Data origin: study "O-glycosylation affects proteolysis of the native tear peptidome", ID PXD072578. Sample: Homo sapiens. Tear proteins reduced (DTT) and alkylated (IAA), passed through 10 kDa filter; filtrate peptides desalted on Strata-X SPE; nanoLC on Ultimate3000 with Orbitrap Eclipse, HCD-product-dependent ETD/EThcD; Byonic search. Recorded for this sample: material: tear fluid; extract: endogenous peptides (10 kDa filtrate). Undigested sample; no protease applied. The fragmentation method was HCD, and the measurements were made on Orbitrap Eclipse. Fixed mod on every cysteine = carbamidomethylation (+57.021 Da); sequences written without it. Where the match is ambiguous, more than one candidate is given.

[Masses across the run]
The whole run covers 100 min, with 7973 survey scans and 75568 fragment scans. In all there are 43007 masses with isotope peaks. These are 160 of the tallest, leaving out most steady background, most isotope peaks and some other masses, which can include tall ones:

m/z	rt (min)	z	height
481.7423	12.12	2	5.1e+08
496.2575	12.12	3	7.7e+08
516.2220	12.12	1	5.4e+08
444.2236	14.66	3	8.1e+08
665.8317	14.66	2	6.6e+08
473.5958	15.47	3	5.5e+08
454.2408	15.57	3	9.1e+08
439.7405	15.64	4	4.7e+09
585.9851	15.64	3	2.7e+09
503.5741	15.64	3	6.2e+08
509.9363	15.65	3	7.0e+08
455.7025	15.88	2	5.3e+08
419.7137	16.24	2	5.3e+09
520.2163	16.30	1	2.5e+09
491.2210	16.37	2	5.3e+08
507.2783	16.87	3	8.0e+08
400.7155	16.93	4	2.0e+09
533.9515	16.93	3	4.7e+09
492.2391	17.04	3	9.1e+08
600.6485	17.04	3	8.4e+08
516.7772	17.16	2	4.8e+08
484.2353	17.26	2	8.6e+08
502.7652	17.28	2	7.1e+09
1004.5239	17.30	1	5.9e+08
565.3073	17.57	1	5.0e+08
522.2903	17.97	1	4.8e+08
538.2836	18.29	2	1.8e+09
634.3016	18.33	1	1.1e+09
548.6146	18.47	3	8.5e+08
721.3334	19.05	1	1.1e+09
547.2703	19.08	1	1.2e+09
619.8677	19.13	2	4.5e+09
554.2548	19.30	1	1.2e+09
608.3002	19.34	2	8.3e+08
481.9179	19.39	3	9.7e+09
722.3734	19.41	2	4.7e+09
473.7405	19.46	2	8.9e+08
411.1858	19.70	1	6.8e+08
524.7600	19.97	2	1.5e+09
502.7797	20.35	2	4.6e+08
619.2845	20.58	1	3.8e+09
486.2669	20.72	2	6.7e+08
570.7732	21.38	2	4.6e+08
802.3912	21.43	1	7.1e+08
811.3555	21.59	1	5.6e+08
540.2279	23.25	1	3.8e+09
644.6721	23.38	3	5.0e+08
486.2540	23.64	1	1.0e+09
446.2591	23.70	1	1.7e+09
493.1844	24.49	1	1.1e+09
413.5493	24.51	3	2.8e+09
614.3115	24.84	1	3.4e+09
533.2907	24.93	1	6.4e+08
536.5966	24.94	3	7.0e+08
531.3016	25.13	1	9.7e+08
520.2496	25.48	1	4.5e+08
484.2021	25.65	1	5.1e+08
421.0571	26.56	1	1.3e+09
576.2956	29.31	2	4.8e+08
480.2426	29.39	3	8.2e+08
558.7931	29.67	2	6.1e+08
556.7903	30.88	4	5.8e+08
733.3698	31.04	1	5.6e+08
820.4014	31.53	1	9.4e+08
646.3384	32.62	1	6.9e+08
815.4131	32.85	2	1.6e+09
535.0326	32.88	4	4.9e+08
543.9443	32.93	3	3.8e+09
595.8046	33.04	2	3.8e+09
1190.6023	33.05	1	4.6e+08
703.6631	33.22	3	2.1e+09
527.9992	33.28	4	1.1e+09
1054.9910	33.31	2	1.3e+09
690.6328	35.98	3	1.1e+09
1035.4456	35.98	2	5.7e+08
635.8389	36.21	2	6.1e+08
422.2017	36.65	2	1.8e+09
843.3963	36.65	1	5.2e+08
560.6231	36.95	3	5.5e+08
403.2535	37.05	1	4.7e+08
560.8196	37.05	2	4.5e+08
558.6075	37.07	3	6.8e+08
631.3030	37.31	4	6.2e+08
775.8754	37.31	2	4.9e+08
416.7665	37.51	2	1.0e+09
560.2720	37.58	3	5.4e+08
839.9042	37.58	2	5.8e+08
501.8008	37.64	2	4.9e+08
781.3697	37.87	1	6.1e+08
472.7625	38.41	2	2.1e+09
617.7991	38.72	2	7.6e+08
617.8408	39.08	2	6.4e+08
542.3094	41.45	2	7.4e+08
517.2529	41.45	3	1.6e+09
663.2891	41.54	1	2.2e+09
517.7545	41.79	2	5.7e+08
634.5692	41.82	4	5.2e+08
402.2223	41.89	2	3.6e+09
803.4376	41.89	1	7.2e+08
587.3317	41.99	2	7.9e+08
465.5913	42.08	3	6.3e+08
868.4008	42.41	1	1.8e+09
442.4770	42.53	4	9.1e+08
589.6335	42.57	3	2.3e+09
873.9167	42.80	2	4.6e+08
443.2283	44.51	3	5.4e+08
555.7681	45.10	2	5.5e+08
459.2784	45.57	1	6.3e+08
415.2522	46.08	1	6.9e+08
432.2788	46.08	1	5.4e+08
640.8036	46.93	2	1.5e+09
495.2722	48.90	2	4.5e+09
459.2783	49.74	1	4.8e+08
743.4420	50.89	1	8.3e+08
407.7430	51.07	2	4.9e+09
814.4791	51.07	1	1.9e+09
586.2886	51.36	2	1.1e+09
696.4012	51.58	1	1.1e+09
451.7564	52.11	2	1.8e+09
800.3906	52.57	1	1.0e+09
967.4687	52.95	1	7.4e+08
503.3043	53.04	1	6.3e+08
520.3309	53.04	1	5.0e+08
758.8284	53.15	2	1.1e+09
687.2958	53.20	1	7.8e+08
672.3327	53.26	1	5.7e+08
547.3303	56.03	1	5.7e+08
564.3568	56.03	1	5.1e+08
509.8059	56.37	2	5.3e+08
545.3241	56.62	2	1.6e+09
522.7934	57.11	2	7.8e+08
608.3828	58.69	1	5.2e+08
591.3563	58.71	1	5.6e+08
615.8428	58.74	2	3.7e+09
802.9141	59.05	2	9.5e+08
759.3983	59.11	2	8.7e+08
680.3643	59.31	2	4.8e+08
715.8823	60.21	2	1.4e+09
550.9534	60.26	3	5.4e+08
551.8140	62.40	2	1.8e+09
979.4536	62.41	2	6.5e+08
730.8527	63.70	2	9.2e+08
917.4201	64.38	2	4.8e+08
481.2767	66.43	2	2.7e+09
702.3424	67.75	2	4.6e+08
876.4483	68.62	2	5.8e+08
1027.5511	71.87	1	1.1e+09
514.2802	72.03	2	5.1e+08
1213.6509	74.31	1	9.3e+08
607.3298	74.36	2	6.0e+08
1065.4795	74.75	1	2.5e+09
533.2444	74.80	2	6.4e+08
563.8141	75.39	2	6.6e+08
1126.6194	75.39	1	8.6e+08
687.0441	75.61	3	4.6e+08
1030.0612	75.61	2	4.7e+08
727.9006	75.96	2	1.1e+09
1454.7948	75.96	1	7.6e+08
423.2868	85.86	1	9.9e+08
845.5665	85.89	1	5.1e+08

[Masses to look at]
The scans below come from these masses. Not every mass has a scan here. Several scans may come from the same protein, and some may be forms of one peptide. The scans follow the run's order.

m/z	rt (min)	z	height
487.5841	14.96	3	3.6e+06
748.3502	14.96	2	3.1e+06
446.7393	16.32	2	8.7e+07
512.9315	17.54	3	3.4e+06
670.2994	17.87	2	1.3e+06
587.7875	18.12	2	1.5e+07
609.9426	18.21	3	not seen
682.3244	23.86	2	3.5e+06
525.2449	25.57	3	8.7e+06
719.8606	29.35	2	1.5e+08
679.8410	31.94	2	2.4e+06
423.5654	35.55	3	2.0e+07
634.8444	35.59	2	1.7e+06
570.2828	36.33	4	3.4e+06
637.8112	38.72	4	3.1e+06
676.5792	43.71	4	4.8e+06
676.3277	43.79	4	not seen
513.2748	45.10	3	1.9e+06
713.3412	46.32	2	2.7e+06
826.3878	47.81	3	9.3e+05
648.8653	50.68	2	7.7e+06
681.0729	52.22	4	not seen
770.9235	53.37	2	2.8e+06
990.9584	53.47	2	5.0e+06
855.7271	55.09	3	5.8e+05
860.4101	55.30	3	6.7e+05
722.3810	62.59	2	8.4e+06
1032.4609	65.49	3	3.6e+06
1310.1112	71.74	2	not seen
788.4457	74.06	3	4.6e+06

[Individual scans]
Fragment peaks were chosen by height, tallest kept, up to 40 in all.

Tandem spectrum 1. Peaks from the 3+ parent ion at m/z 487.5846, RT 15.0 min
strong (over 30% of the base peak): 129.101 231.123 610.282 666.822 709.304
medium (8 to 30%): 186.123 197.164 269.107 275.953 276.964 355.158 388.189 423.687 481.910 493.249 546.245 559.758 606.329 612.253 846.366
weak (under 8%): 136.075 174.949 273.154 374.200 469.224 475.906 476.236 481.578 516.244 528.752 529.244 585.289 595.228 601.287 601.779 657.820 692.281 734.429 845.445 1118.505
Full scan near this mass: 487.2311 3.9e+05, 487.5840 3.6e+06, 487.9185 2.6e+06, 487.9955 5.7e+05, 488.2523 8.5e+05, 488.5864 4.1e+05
Top hit: KLTSGKHPNCRY - 99%
Protein: Ribonuclease 7 (RNASE7, Q9H1E1)
Annotation:
* 709.304 = y5
* 610.282 = y10^2+
* 666.822 = y11^2+
* 846.366 = y6
* 355.158 = y5^2+
* 481.910 = p-17^3+
* 612.253 = y4
* 423.687 = y6^2+
* 186.123 = internal-GK
* 559.758 = y9^2+
* 692.281 = y5-17
* 516.244 = y8^2+
* 481.578 = p-18^3+
* 657.820 = y11-18^2+
* 136.075 = imm. Y
* 374.200 = internal-TSGK
* 734.429 = b7-18
* 273.154 = internal-SGK
* 1118.505 = y9
* 595.228 = y4-17

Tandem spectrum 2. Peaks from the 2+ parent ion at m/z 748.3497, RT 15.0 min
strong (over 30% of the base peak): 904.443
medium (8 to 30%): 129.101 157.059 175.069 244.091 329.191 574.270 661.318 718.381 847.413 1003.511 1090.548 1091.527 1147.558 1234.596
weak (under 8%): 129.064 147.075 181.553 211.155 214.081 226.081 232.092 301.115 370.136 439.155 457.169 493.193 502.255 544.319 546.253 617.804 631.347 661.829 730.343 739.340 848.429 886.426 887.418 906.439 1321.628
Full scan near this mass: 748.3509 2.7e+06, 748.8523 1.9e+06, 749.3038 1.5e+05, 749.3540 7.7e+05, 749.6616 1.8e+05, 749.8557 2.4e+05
Top hit: SSSSGSVGESSSKGPR - 99%
Protein: Keratin, type I cytoskeletal 10 (KRT10, P13645) (or a close relative), a common contaminant
Annotation:
* 904.443 = y9
* 1003.511 = y10
* 1147.558 = y12
* 718.381 = y7
* 1090.548 = y11
* 244.091 = b3-18
* 661.318 = y14^2+
* 329.191 = y3
* 847.413 = y8
* 1234.596 = y13
* 175.069 = b2
* 157.059 = b2-18
* 631.347 = y6
* 617.804 = y13^2+
* 739.340 = p-18^2+
* 147.075 = a2
* 214.081 = internal-SSG-18
* 886.426 = y9-18
* 887.418 = y9-17
* 1321.628 = y14
* 544.319 = y5
* 232.092 = internal-SSG
* 502.255 = y10^2+
* 493.193 = b6

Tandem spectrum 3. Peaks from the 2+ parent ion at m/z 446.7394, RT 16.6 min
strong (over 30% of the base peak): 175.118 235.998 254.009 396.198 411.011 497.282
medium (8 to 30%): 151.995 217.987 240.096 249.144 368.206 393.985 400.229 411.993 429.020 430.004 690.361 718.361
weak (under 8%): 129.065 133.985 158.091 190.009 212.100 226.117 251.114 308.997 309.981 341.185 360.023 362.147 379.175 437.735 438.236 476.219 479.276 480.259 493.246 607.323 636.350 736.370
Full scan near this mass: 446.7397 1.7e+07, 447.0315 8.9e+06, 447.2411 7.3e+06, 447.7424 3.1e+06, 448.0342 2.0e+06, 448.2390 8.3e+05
Top hit: [Gln->pyro-Glu]-QGARPQPR - 80% or something else - 20%
Protein: Protein FAM171A1 (FAM171A1, Q5VUB5), if the peptide is right
Annotation:
* 497.282 = y4
* 396.198 = b4
* 175.118 = y1
* 400.229 = y3
* 249.144 = y4^2+
* 718.361 = b7
* 690.361 = a7
* 240.096 = b3
* 480.259 = y4-17
* 129.065 = internal-GA
* 226.117 = internal-PQ
* 158.091 = y1-17
* 438.236 = p-18^2+ isotope
* 437.735 = p-18^2+
* 493.246 = b5
* 379.175 = b4-17
* 476.219 = b5-17
* 212.100 = a3
* 636.350 = y5-17

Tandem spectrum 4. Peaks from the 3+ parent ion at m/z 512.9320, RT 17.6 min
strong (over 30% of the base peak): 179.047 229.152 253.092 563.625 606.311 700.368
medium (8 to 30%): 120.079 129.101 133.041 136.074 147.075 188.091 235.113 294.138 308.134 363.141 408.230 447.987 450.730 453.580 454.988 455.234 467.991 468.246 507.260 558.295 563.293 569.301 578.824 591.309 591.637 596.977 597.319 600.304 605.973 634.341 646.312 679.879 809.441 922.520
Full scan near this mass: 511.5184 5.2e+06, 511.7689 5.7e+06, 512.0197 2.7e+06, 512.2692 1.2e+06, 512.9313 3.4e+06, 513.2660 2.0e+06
Top hit: HDQPHLKRKAFC - 99%
Protein: Cystatin-C (CST3, P01034)
Annotation:
* 179.047 = y1
* 700.368 = y11^2+
* 253.092 = b2
* 634.341 = y10-17^2+
* 809.441 = y6
* 578.824 = y9^2+
* 507.260 = p-17^3+
* 922.520 = y7
* 363.141 = b3-18
* 308.134 = b5^2+
* 679.879 = b11^2+
* 133.041 = imm. C(cam)
* 120.079 = imm. F

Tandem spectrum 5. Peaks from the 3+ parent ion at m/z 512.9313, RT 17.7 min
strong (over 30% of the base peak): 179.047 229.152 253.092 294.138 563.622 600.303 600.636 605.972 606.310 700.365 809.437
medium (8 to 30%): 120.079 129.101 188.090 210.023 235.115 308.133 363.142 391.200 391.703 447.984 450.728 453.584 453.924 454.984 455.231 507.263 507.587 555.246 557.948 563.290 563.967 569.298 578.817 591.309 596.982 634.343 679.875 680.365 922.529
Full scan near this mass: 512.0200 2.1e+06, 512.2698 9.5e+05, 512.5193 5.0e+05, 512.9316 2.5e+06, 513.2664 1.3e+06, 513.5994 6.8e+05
The same precursor as scan 4 and at about the same time. The peaks in common include scan 4's b2, b5^2+, b11^2+, y1, y6, y7, y9^2+ and y11^2+.
Top hit: HDQPHLKRKAFC - 99%
Protein: Cystatin-C (CST3, P01034)
Annotation:
* 179.047 = y1
* 700.365 = y11^2+
* 253.092 = b2
* 809.437 = y6
* 922.529 = y7
* 679.875 = b11^2+
* 634.343 = y10-17^2+
* 308.133 = b5^2+
* 578.817 = y9^2+
* 363.142 = b3-18
* 507.263 = p-17^3+
* 120.079 = imm. F

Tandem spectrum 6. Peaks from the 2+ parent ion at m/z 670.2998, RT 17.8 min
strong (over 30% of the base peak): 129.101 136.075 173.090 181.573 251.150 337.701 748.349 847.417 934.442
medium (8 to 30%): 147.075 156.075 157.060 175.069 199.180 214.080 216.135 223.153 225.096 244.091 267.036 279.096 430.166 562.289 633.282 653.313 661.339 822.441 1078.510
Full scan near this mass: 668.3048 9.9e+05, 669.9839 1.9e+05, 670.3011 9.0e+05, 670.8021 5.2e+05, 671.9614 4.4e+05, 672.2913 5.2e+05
Relative to scan 2, the neutral mass is about 156.10 Da lighter. Shared peaks include scan 2's b2. Shifted by that mass: scan 2's y3 to 173.090 (y2 here), y7 to 562.289 (y6 here), y9 to 748.349 (y8 here), y10 to 847.417 (y9 here), y11 to 934.442 (y10 here).
Top hit: SSSSGSVGESSSKGP - 99%
Protein: Keratin, type I cytoskeletal 10 (KRT10, P13645) (or a close relative), a common contaminant
Annotation:
* 748.349 = y8
* 847.417 = y9
* 934.442 = y10
* 173.090 = y2
* 147.075 = a2
* 562.289 = y6
* 244.091 = b3-18
* 157.060 = b2-18
* 1078.510 = y12
* 175.069 = b2

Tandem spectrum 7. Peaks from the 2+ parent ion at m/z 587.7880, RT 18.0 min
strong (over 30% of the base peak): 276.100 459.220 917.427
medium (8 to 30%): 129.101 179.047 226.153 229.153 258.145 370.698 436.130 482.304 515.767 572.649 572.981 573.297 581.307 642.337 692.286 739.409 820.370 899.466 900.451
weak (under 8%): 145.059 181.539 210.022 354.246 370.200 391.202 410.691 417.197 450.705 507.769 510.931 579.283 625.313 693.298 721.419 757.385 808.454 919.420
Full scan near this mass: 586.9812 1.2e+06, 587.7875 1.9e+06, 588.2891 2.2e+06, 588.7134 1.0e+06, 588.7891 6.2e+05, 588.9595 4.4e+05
Top hit: SGLPKKQCPC - 99%
Protein: C-X-C motif chemokine 17 (CXCL17, Q6UXB2)
Annotation:
* 459.220 = y7^2+
* 276.100 = y2
* 917.427 = y7
* 226.153 = internal-PK
* 642.337 = internal-PKKQC
* 179.047 = y1
* 899.466 = b8
* 436.130 = y3
* 692.286 = y5
* 820.370 = y6
* 482.304 = internal-PKKQ
* 515.767 = y8^2+
* 258.145 = b3
* 579.283 = p-17^2+
* 354.246 = internal-PKK
* 410.691 = y6^2+
* 145.059 = b2
* 450.705 = y7-17^2+
* 721.419 = b7-18

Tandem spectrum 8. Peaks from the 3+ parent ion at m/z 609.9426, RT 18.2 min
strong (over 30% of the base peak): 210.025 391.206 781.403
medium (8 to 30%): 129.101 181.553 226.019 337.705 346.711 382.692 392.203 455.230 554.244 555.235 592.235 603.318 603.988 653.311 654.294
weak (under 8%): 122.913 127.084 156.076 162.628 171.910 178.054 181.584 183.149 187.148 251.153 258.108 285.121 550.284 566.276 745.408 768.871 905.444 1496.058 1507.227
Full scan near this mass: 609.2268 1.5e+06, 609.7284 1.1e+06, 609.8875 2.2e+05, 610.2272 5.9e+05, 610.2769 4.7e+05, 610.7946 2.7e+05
Top hit: unassigned

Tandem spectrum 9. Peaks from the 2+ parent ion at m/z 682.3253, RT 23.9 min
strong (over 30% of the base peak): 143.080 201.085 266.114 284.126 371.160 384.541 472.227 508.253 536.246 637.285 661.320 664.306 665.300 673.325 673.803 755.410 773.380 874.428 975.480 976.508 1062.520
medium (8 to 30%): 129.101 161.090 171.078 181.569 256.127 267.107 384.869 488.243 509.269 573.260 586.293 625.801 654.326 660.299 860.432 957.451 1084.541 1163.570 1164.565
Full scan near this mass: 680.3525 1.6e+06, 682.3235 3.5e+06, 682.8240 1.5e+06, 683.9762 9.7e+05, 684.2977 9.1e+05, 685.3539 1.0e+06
Top hit: [Acetyl]-ASTSTTIRSHSSS - 99%
Protein: Keratin, type II cytoskeletal 6A (KRT6A, P02538) (or a close relative), a common contaminant
Annotation:
* 1062.520 = y10
* 284.126 = b3-18
* 975.480 = y9
* 874.428 = y8
* 673.325 = p-18^2+
* 773.380 = y7
* 371.160 = b4-18
* 673.803 = p-17^2+
* 201.085 = b2
* 586.293 = b11^2+
* 660.299 = y6
* 1084.541 = b10
* 625.801 = y12^2+
* 1164.565 = y11 isotope
* 957.451 = y9-18
* 573.260 = b6-18
* 488.243 = y9^2+
* 1163.570 = y11
* 860.432 = b8

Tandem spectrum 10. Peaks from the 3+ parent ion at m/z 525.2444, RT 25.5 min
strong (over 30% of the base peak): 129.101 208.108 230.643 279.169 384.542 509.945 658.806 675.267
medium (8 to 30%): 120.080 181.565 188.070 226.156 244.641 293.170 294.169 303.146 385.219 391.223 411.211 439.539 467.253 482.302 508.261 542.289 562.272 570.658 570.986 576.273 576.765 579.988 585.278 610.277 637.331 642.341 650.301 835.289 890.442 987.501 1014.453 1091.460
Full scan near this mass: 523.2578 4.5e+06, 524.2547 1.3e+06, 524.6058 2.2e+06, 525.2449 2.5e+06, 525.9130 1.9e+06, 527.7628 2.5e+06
Compared with scan 7, this peptide measures about 399.15 Da heavier. Moved by the same mass, divided by the ion's charge: that scan's y3 to 835.289 (y6 here), y5 to 1091.460 (y8 here), y6^2+ to 610.277 (y9^2+ here), y7^2+ to 658.806 (y10^2+ here).
Top hit: SGLPKKQCPCDHF - 99%
Protein: C-X-C motif chemokine 17 (CXCL17, Q6UXB2)
Annotation:
* 658.806 = y10^2+
* 675.267 = y5
* 439.539 = y10^3+
* 120.080 = imm. F
* 303.146 = y2
* 1091.460 = y8
* 650.301 = y10-17^2+
* 610.277 = y9^2+
* 835.289 = y6

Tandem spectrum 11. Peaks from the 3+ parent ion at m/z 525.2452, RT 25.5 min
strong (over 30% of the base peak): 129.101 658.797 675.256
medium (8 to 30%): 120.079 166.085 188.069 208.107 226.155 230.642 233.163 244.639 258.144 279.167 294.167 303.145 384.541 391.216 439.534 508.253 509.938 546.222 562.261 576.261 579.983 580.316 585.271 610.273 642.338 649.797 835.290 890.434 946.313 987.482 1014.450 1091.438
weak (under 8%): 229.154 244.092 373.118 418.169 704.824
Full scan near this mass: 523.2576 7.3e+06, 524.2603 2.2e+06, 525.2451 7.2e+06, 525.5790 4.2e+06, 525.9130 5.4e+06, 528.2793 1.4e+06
The same precursor as scan 10 and at about the same time. The peaks in common include scan 10's y2, y5, y6, y8, y9^2+, y10^2+ and y10^3+.
Top hit: SGLPKKQCPCDHF - 99%
Protein: C-X-C motif chemokine 17 (CXCL17, Q6UXB2)
Annotation:
* 658.797 = y10^2+
* 675.256 = y5
* 439.534 = y10^3+
* 120.079 = imm. F
* 226.155 = internal-PK
* 303.145 = y2
* 835.290 = y6
* 642.338 = internal-PKKQC
* 1091.438 = y8
* 610.273 = y9^2+
* 546.222 = y8^2+
* 946.313 = y7-17
* 649.797 = y10-18^2+
* 166.085 = y1
* 258.144 = b3
* 418.169 = y3
* 373.118 = internal-PCD
* 704.824 = b12^2+

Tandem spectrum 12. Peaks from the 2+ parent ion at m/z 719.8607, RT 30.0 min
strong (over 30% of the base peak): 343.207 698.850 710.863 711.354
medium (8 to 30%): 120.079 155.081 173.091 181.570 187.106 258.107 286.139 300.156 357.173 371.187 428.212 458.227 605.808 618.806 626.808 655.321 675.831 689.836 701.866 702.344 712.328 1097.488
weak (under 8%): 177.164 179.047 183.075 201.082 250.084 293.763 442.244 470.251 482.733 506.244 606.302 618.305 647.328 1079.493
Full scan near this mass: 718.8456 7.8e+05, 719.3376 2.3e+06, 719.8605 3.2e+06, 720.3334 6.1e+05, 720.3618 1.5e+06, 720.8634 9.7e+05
Top hit: unknown

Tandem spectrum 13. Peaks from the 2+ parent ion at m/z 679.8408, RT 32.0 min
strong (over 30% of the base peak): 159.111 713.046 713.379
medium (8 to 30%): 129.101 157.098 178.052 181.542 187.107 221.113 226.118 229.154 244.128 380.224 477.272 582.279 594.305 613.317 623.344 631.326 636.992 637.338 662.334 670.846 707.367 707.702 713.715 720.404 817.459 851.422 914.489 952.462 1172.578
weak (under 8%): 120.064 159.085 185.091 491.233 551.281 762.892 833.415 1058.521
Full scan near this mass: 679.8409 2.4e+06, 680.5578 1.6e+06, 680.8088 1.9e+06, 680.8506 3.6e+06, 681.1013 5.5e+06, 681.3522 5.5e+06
Top hit: SVGGGSSTIKYTTT - 99%
Protein: Keratin, type II cytoskeletal 6A (KRT6A, P02538) (or a close relative), a common contaminant
Annotation:
* 159.111 = a2
* 1172.578 = y12
* 187.107 = b2
* 244.128 = b3
* 613.317 = y5
* 226.118 = b3-18
* 670.846 = p-18^2+
* 221.113 = y2
* 914.489 = y8
* 1058.521 = y10
* 120.064 = y1

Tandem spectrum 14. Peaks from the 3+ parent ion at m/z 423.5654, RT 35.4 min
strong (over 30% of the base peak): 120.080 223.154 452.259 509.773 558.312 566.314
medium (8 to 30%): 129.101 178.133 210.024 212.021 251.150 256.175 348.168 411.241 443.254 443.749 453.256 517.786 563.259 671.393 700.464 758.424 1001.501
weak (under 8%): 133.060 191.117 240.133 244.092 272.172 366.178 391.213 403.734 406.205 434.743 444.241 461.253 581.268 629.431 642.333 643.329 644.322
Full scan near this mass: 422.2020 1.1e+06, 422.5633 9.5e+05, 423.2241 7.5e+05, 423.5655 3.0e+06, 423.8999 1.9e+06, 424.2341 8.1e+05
Top hit: HLIGHSLGAHVAG - 90% or HLDQSIFRRP - 5%
Another sequence also explains some of the peaks.
Protein: Inactive pancreatic lipase-related protein 1 (PNLIPRP1, P54315)
Annotation, assuming the first:
* 566.314 = y12^2+
* 509.773 = y11^2+
* 558.312 = b5
* 223.154 = a2
* 251.150 = b2
* 758.424 = b7
* 443.749 = b9^2+
* 434.743 = b9-18^2+

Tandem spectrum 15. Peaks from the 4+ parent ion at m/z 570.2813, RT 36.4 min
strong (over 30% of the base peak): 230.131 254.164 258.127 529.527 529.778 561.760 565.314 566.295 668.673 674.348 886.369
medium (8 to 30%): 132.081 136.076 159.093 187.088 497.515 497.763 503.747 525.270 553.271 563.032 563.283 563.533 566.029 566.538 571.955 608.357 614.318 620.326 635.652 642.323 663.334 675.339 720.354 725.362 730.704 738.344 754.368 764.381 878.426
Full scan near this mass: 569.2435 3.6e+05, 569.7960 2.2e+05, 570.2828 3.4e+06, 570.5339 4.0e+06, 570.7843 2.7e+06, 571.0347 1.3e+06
Top hit: unknown

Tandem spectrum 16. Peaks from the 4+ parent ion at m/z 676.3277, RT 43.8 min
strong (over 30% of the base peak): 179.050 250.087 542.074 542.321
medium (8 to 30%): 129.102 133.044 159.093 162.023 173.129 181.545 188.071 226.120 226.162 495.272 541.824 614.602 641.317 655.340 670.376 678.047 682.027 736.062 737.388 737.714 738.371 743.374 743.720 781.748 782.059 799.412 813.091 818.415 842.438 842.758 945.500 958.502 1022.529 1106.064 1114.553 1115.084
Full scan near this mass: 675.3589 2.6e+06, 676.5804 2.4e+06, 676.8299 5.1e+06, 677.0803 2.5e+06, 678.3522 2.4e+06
Top hit: KPKGMTSSQWFKIQHMQPSPQAC - 90%
Protein: Ribonuclease 7 (RNASE7, Q9H1E1)
Annotation:
* 179.050 = y1
* 250.087 = y2
* 542.321 = b5
* 226.120 = internal-QP
* 1022.529 = b17^2+
* 133.044 = imm. C(cam)
* 743.374 = b19^3+
* 818.415 = b21^3+
* 159.093 = imm. W
* 1114.553 = b19^2+
* 682.027 = b17^3+
* 958.502 = b16^2+
* 945.500 = b9
* 799.412 = b8-18
* 1106.064 = b19-17^2+

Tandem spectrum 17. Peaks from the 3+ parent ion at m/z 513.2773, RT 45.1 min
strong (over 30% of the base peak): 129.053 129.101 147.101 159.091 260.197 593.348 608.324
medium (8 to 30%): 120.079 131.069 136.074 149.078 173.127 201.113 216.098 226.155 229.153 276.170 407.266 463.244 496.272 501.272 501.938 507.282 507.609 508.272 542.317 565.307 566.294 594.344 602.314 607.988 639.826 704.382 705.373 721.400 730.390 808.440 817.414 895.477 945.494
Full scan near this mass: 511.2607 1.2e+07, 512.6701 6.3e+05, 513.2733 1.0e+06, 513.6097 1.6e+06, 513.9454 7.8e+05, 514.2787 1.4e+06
Top hit: KPKGMTSSQWFKI - 99%
Protein: Ribonuclease 7 (RNASE7, Q9H1E1)
Annotation:
* 260.197 = y2
* 593.348 = y4
* 159.091 = imm. W
* 120.079 = imm. F
* 507.609 = p-17^3+
* 407.266 = y3
* 276.170 = internal-FK
* 808.440 = y6
* 705.373 = y12^2+
* 704.382 = y5-17
* 945.494 = b9
* 895.477 = y7
* 817.414 = b8
* 721.400 = y5
* 226.155 = b2
* 639.826 = b11^2+
* 566.294 = b10^2+
* 542.317 = b5
* 216.098 = internal-SQ
* 507.282 = p-18^3+
* 730.390 = b7

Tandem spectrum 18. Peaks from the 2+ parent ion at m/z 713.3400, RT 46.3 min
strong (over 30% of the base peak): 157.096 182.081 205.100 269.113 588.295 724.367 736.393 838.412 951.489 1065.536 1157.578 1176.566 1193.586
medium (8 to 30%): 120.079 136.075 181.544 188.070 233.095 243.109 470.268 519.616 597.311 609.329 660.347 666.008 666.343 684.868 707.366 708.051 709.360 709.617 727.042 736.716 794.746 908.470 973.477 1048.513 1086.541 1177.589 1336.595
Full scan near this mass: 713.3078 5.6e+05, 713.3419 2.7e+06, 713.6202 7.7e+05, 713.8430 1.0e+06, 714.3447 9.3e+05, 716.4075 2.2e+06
Top hit: TMQNLNDRLASY - 99%
Protein: Keratin, type I cytoskeletal 10 (KRT10, P13645) (or a close relative), a common contaminant
Annotation:
* 1065.536 = y9
* 205.100 = a2
* 838.412 = y7
* 1193.586 = y10
* 269.113 = y2
* 951.489 = y8
* 724.367 = y6
* 588.295 = y10-18^2+
* 1176.566 = y10-17
* 1157.578 = b10
* 182.081 = y1
* 609.329 = y5
* 233.095 = b2
* 136.075 = imm. Y
* 1086.541 = b9
* 243.109 = internal-QN
* 1048.513 = y9-17

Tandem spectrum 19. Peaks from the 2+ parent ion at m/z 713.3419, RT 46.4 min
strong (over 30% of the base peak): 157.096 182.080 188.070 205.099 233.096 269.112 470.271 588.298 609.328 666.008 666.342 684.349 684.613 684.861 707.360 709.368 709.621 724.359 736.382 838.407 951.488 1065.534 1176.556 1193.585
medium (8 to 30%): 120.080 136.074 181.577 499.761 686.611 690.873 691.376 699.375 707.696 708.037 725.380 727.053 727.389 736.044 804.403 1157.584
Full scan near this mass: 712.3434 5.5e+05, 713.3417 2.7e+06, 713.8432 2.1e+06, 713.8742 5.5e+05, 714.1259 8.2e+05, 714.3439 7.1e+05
Same precursor as scan 18 and at about the same time. Shared peaks include that scan's y1, y2, y5, y6, y7, y8, y9 and y10.
Top hit: TMQNLNDRLASY - 99%
Protein: Keratin, type I cytoskeletal 10 (KRT10, P13645) (or a close relative), a common contaminant
Annotation:
* 205.099 = a2
* 1065.534 = y9
* 838.407 = y7
* 1193.585 = y10
* 951.488 = y8
* 269.112 = y2
* 1176.556 = y10-17
* 609.328 = y5
* 724.359 = y6
* 182.080 = y1
* 233.096 = b2
* 588.298 = y10-18^2+
* 1157.584 = b10
* 136.074 = imm. Y

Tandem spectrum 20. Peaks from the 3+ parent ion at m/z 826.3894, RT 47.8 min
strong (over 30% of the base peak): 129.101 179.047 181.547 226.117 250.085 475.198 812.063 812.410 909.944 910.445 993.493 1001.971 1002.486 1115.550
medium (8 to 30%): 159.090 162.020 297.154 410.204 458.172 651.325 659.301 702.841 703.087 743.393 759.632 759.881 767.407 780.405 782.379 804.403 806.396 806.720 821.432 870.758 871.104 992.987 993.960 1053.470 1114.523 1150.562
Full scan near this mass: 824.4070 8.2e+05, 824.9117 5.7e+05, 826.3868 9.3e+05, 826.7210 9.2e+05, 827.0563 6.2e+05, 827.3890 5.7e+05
Relative to scan 16, this peptide measures about 225.14 Da lighter. Recurring here: scan 16's y1 and y2. Shifted by that mass, divided by the ion's charge: that scan's b17^2+ to 909.944 (b15^2+ here), b19^2+ to 1001.971 (b17^2+ here).
Top hit: KGMTSSQWFKIQHMQPSPQAC - 90%
Protein: Ribonuclease 7 (RNASE7, Q9H1E1)
Annotation:
* 179.047 = y1
* 475.198 = y4
* 250.085 = y2
* 910.445 = b15^2+ isotope
* 909.944 = b15^2+
* 1001.971 = b17^2+
* 993.493 = b17-18^2+ isotope
* 702.841 = b12-18^2+
* 297.154 = internal-PQA
* 458.172 = y4-17
* 1114.523 = b19^2+
* 159.090 = imm. W
* 992.987 = b17-18^2+
* 1053.470 = b9
* 410.204 = internal-QPSP
* 780.405 = b13^2+

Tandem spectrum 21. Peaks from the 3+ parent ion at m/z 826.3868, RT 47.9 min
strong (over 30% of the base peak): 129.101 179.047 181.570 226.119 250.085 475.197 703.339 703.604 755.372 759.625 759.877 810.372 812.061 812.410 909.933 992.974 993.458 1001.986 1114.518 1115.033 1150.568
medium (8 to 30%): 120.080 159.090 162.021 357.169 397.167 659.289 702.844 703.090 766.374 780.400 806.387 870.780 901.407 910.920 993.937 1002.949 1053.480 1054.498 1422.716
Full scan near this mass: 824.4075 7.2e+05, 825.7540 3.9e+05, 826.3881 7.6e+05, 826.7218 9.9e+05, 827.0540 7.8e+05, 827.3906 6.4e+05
The same precursor as scan 20 and at about the same time. The peaks in common include scan 20's b9, b13^2+, b15^2+, b17^2+, y1, y2 and y4.
Top hit: KGMTSSQWFKIQHMQPSPQAC - 90%
Protein: Ribonuclease 7 (RNASE7, Q9H1E1)
Annotation:
* 179.047 = y1
* 475.197 = y4
* 909.933 = b15^2+
* 1001.986 = b17^2+
* 250.085 = y2
* 703.339 = b12-17^2+
* 226.119 = internal-QP
* 992.974 = b17-18^2+
* 993.458 = b17-17^2+
* 780.400 = b13^2+
* 159.090 = imm. W
* 397.167 = internal-QHM
* 659.289 = y6
* 120.080 = imm. F
* 1422.716 = b12
* 1053.480 = b9

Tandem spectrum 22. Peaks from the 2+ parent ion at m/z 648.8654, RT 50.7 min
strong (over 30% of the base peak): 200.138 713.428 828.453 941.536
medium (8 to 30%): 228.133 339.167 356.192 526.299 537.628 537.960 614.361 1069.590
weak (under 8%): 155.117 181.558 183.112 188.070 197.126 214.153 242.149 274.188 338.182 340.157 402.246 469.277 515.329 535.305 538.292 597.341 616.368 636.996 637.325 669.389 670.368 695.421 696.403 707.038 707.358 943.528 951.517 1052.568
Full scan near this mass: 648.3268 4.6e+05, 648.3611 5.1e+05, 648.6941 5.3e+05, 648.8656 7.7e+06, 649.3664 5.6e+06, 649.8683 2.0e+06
Top hit: NLQIDPTIQRV - 99%
Protein: Keratin, type II cytoskeletal 6A (KRT6A, P02538) (or a close relative), a common contaminant
Annotation:
* 713.428 = y6
* 828.453 = y7
* 200.138 = a2
* 941.536 = y8
* 356.192 = b3
* 1069.590 = y9
* 228.133 = b2
* 339.167 = b3-17
* 526.299 = y9-18^2+
* 402.246 = y3
* 242.149 = internal-LQ
* 1052.568 = y9-17
* 214.153 = internal-LQ-28
* 696.403 = y6-17
* 469.277 = b4
* 616.368 = y5
* 515.329 = y4
* 535.305 = y9^2+
* 338.182 = b3-18
* 695.421 = y6-18
* 274.188 = y2

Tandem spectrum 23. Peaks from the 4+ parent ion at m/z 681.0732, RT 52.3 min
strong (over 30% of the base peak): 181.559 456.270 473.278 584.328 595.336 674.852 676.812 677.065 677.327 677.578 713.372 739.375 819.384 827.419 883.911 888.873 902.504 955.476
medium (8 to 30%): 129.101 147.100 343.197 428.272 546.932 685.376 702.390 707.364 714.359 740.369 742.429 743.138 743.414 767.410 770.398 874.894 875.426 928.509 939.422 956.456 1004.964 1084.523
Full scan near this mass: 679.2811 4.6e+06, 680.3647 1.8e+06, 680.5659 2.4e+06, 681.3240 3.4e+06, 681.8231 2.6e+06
Top hit: RWLQEGGQECECKDWFLRAPR - 99%
Protein: C-X-C motif chemokine 17 (CXCL17, Q6UXB2)
Annotation:
* 473.278 = y7^2+
* 819.384 = y12^2+
* 677.065 = p-17^4+ isotope
* 584.328 = b4
* 456.270 = b3
* 827.419 = b7
* 883.911 = y13^2+
* 674.852 = y10^2+
* 739.375 = y11^2+
* 955.476 = b8
* 676.812 = p-17^4+
* 888.873 = b14^2+
* 713.372 = b5
* 770.398 = b6
* 928.509 = y7-17
* 742.429 = y6-17
* 939.422 = y14-17^2+
* 1084.523 = b9
* 874.894 = y13-18^2+
* 685.376 = a5
* 1004.964 = y16^2+
* 428.272 = a3

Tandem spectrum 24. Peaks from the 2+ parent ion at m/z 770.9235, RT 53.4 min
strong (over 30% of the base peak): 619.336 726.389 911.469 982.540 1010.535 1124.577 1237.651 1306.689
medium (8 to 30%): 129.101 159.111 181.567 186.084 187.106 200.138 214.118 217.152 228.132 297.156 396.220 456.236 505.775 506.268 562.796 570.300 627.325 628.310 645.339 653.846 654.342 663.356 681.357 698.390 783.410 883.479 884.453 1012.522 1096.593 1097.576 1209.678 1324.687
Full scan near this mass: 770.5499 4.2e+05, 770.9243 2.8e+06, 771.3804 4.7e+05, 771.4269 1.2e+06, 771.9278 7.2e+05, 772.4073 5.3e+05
Top hit: RLNGEGVGQVNISVV - 99%
Protein: Keratin, type II cytoskeletal 6A (KRT6A, P02538) (or a close relative), a common contaminant
Annotation:
* 911.469 = b9
* 726.389 = b7
* 1010.535 = b10
* 1124.577 = b11
* 982.540 = a10
* 619.336 = b12^2+
* 1237.651 = b12
* 1306.689 = b13-18
* 783.410 = b8
* 698.390 = a7
* 627.325 = b6
* 159.111 = internal-SV-28
* 187.106 = internal-SV
* 570.300 = b5
* 883.479 = a9
* 1324.687 = b13
* 505.775 = b10^2+
* 654.342 = b13-17^2+
* 562.796 = b11^2+
* 217.152 = y2
* 653.846 = b13-18^2+
* 214.118 = internal-VN
* 200.138 = internal-LN-28
* 456.236 = b9^2+
* 228.132 = internal-LN

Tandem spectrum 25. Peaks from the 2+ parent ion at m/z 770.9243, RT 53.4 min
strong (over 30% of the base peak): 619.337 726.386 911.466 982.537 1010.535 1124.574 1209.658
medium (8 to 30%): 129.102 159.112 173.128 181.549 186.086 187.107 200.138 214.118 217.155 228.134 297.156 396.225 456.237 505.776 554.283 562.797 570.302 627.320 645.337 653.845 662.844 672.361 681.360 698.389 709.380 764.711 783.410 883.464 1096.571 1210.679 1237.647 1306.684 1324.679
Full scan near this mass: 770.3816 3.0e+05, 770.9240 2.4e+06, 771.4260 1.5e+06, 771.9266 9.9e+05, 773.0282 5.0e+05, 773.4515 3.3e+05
The same precursor as scan 24 and at about the same time. Shared peaks include that scan's b10, b10^2+, b11, b11^2+, b12, b12^2+, b13 and y2.
Top hit: RLNGEGVGQVNISVV - 99%
Protein: Keratin, type II cytoskeletal 6A (KRT6A, P02538) (or a close relative), a common contaminant
Annotation:
* 911.466 = b9
* 726.386 = b7
* 1124.574 = b11
* 1010.535 = b10
* 982.537 = a10
* 619.337 = b12^2+
* 1306.684 = b13-18
* 1237.647 = b12
* 159.112 = internal-SV-28
* 627.320 = b6
* 698.389 = a7
* 783.410 = b8
* 505.776 = b10^2+
* 187.107 = internal-SV
* 653.845 = b13-18^2+
* 570.302 = b5
* 562.797 = b11^2+
* 186.086 = internal-GQ
* 456.237 = b9^2+
* 1324.679 = b13
* 228.134 = internal-LN
* 200.138 = internal-LN-28
* 214.118 = internal-VN
* 217.155 = y2
* 662.844 = b13^2+
* 554.283 = b11-17^2+

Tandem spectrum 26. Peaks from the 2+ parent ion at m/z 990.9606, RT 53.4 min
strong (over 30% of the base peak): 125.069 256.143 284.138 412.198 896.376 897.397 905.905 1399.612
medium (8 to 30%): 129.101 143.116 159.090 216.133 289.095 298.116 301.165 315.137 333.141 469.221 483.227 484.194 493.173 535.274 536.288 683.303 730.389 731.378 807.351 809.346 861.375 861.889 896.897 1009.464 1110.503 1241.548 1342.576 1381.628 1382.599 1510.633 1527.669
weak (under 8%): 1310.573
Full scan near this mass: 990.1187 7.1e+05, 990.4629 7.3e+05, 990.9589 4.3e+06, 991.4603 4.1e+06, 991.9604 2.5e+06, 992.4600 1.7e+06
Top hit: AVPWQGTMTLSKSTCQDA - 99%
Protein: Cystatin-C (CST3, P01034)
Annotation:
* 284.138 = internal-PW
* 256.143 = internal-PW-28
* 412.198 = internal-PWQ
* 905.905 = y16^2+
* 1399.612 = y13
* 896.376 = y8
* 897.397 = y16-17^2+
* 1110.503 = y10
* 159.090 = imm. W
* 809.346 = y7
* 1510.633 = y14-17
* 1009.464 = y9
* 289.095 = internal-CQ
* 1527.669 = y14
* 1241.548 = y11
* 216.133 = internal-SK
* 143.116 = a2
* 1382.599 = y13-17
* 469.221 = internal-PWQG
* 1342.576 = y12
* 1381.628 = y13-18
* 493.173 = y4
* 333.141 = y3
* 896.897 = y16-18^2+

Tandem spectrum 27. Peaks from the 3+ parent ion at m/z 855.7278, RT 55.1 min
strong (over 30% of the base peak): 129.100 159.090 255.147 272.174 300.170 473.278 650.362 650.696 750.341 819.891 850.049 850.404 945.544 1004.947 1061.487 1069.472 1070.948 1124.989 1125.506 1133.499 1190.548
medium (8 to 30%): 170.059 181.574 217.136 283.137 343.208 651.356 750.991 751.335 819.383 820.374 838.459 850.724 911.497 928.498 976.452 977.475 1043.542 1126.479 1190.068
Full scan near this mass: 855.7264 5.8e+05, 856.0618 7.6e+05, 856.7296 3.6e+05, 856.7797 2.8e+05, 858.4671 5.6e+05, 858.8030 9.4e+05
Against scan 23, the neutral mass is about 156.10 Da lighter. Shared peaks include that scan's y7^2+, y12^2+ and y16^2+. Shifted by that mass: scan 23's b3 to 300.170 (b2 here).
Top hit: WLQEGGQECECKDWFLRAPR - 90%
Protein: C-X-C motif chemokine 17 (CXCL17, Q6UXB2)
Annotation:
* 272.174 = y2
* 1069.472 = y17^2+
* 1133.499 = y18^2+
* 1004.947 = y16^2+
* 1124.989 = y18-17^2+
* 159.090 = imm. W
* 945.544 = y7
* 255.147 = y2-17
* 850.049 = p-17^3+
* 819.891 = y12^2+ isotope
* 473.278 = y7^2+
* 300.170 = b2
* 928.498 = y7-17
* 1190.068 = y19^2+
* 976.452 = y15^2+
* 819.383 = y12^2+
* 1043.542 = y8-17
* 343.208 = y3

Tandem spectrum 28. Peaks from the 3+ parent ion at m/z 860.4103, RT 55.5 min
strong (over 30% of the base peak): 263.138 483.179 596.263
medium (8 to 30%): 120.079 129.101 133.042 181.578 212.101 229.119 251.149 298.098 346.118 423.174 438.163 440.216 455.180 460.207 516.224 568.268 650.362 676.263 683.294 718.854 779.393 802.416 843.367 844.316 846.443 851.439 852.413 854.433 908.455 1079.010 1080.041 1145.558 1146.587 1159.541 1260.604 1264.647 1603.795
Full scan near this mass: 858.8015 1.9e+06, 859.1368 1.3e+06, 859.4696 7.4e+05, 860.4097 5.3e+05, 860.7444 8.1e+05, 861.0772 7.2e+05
Top hit: LDVELGRTTCTKTQPNLDNCPF - 60% or something else - 40%
Protein: Cystatin-C (CST3, P01034), if the peptide is right
Annotation:
* 263.138 = y2
* 133.042 = imm. C(cam)
* 229.119 = b2
* 120.079 = imm. F
* 1145.558 = b10
* 423.174 = y3
* 440.216 = internal-PNLD
* 802.416 = b14^2+
* 1603.795 = b14

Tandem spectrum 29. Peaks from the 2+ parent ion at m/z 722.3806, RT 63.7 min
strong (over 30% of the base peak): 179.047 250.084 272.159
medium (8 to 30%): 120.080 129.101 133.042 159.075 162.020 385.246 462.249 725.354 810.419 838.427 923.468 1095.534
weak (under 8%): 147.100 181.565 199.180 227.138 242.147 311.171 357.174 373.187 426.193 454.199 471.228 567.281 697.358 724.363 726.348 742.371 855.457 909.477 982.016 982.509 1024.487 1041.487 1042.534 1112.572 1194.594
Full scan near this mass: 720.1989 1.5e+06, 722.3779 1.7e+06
Top hit: unidentified

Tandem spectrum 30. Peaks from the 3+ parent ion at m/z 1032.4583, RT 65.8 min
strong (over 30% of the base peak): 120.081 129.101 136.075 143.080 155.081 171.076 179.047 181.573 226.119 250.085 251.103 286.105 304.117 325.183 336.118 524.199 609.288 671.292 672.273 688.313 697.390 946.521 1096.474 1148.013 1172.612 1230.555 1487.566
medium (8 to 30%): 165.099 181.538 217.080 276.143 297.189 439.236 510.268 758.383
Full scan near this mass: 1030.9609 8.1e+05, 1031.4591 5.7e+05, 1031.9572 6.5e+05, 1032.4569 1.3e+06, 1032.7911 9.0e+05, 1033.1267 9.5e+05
Top hit: not identified

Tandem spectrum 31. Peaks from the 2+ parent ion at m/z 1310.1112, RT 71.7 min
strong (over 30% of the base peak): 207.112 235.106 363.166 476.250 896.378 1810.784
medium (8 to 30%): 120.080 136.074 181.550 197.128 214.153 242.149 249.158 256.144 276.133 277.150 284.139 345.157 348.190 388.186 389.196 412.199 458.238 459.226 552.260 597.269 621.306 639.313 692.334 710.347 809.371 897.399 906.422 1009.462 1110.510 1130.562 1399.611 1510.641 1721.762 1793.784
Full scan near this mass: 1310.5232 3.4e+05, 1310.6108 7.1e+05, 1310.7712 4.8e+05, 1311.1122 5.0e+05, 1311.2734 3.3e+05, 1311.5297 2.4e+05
Compared with scan 26, the neutral mass is about 638.30 Da heavier. Shared peaks include scan 26's y8, y9, y10 and y13.
Top hit: SFQIYAVPWQGTMTLSKSTCQDA - 90%
Protein: Cystatin-C (CST3, P01034)
Annotation:
* 363.166 = b3
* 207.112 = a2
* 235.106 = b2
* 476.250 = b4
* 896.378 = y8
* 284.139 = internal-PW
* 276.133 = internal-FQ
* 710.347 = b6
* 412.199 = internal-PWQ
* 897.399 = y16-17^2+
* 1399.611 = y13
* 692.334 = b6-18
* 136.074 = imm. Y
* 256.144 = internal-PW-28
* 345.157 = b3-18
* 120.080 = imm. F
* 348.190 = internal-IYA
* 458.238 = b4-18
* 1110.510 = y10
* 459.226 = b4-17
* 1793.784 = y16-17
* 242.149 = internal-QI
* 1009.462 = y9
* 214.153 = internal-QI-28
* 639.313 = b5
* 1510.641 = y14-17
* 197.128 = internal-VP
* 621.306 = b5-18

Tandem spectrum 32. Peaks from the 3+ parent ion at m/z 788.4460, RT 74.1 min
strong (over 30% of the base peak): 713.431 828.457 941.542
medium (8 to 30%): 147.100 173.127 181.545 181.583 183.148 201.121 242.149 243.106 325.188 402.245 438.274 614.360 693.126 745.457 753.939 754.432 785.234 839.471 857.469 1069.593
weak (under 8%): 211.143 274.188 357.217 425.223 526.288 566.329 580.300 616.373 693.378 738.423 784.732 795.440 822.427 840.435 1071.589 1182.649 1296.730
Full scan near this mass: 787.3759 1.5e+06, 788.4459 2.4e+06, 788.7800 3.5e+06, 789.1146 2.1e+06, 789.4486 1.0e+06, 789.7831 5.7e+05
Relative to scan 22, this peptide measures about 1066.60 Da heavier. Shared peaks include scan 22's y2, y3, y5, y6, y7, y8 and y9.
Top hit: TVNQSLLTPLNLQIDPTIQRV - 99%
Protein: Keratin, type II cytoskeletal 6A (KRT6A, P02538) (or a close relative), a common contaminant
Annotation:
* 713.431 = y6
* 828.457 = y7
* 941.542 = y8
* 1069.593 = y9
* 325.188 = internal-PLN
* 173.127 = a2
* 839.471 = b8-18
* 857.469 = b8
* 183.148 = internal-PL-28
* 243.106 = internal-NQ
* 201.121 = b2
* 242.149 = internal-LQ
* 402.245 = y3
* 753.939 = y13^2+
* 738.423 = b7-18
* 566.329 = internal-PLNLQ
* 616.373 = y5
* 840.435 = b8-17
* 211.143 = internal-PL
* 1296.730 = y11
* 795.440 = y14-18^2+
* 526.288 = y9-18^2+
* 357.217 = y6^2+
* 274.188 = y2

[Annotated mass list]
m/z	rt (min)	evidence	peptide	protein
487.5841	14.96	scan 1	KLTSGKHPNCRY	RNASE7
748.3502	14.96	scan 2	SSSSGSVGESSSKGPR	KRT10 (or a close relative), a contaminant
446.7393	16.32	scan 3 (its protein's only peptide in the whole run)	[Gln->pyro-Glu]-QGARPQPR (uncertain)	FAM171A1, if the peptide is right (rests on one peptide)
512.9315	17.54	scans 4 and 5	HDQPHLKRKAFC	CST3
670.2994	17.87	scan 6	SSSSGSVGESSSKGP	KRT10 (or a close relative), a contaminant
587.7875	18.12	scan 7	SGLPKKQCPC	CXCL17
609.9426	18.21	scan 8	unlabelled	-
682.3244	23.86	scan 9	[Acetyl]-ASTSTTIRSHSSS	KRT6A (or a close relative), a contaminant
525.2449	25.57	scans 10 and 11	SGLPKKQCPCDHF	CXCL17
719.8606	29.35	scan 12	unlabelled	-
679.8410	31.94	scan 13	SVGGGSSTIKYTTT	KRT6A (or a close relative), a contaminant
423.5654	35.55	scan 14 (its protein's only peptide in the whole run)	HLIGHSLGAHVAG	PNLIPRP1 (rests on one peptide)
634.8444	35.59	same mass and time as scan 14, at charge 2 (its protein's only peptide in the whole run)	HLIGHSLGAHVAG	PNLIPRP1 (rests on one peptide)
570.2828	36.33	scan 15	unlabelled	-
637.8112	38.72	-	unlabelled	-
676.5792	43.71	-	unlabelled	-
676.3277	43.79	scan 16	KPKGMTSSQWFKIQHMQPSPQAC	RNASE7
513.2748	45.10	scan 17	KPKGMTSSQWFKI	RNASE7
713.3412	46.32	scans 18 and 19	TMQNLNDRLASY	KRT10 (or a close relative), a contaminant
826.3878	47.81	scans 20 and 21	KGMTSSQWFKIQHMQPSPQAC	RNASE7
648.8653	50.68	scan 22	NLQIDPTIQRV	KRT6A (or a close relative), a contaminant
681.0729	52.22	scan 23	RWLQEGGQECECKDWFLRAPR	CXCL17
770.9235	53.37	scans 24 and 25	RLNGEGVGQVNISVV	KRT6A (or a close relative), a contaminant
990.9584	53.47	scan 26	AVPWQGTMTLSKSTCQDA	CST3
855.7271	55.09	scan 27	WLQEGGQECECKDWFLRAPR	CXCL17
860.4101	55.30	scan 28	LDVELGRTTCTKTQPNLDNCPF (uncertain)	CST3, if the peptide is right
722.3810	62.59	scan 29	unlabelled	-
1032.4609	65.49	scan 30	unlabelled	-
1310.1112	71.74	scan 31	SFQIYAVPWQGTMTLSKSTCQDA	CST3
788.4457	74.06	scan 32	TVNQSLLTPLNLQIDPTIQRV	KRT6A (or a close relative), a contaminant

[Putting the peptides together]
- Scans 1, 16, 17, 20 and 21: 4 peptides of Ribonuclease 7 (RNASE7, Q9H1E1). These scans cover residues 29-51 and 110-121 of its 156 residues.
- Scans 2, 6, 18 and 19: 3 peptides of Keratin, type I cytoskeletal 10 (KRT10, P13645), a common contaminant. These scans cover residues 149-160 and 568-583 of its 584 residues. 1 of the peptides could also come from a close relative.
- Scans 4, 5, 26 and 31: 3 peptides of Cystatin-C (CST3, P01034). These scans cover residues 112-146 of its 146 residues. Scan 28 may belong here too.
- Scans 7, 10, 11, 23 and 27: 4 peptides of C-X-C motif chemokine 17 (CXCL17, Q6UXB2). These scans cover residues 41-61 and 68-80 of its 119 residues.
- Scans 9, 13, 22, 24, 25 and 32: 5 peptides of Keratin, type II cytoskeletal 6A (KRT6A, P02538), a common contaminant. These scans cover residues 2-14, 139-159, 475-489 and 541-554 of its 564 residues. 3 of the peptides could also come from a close relative.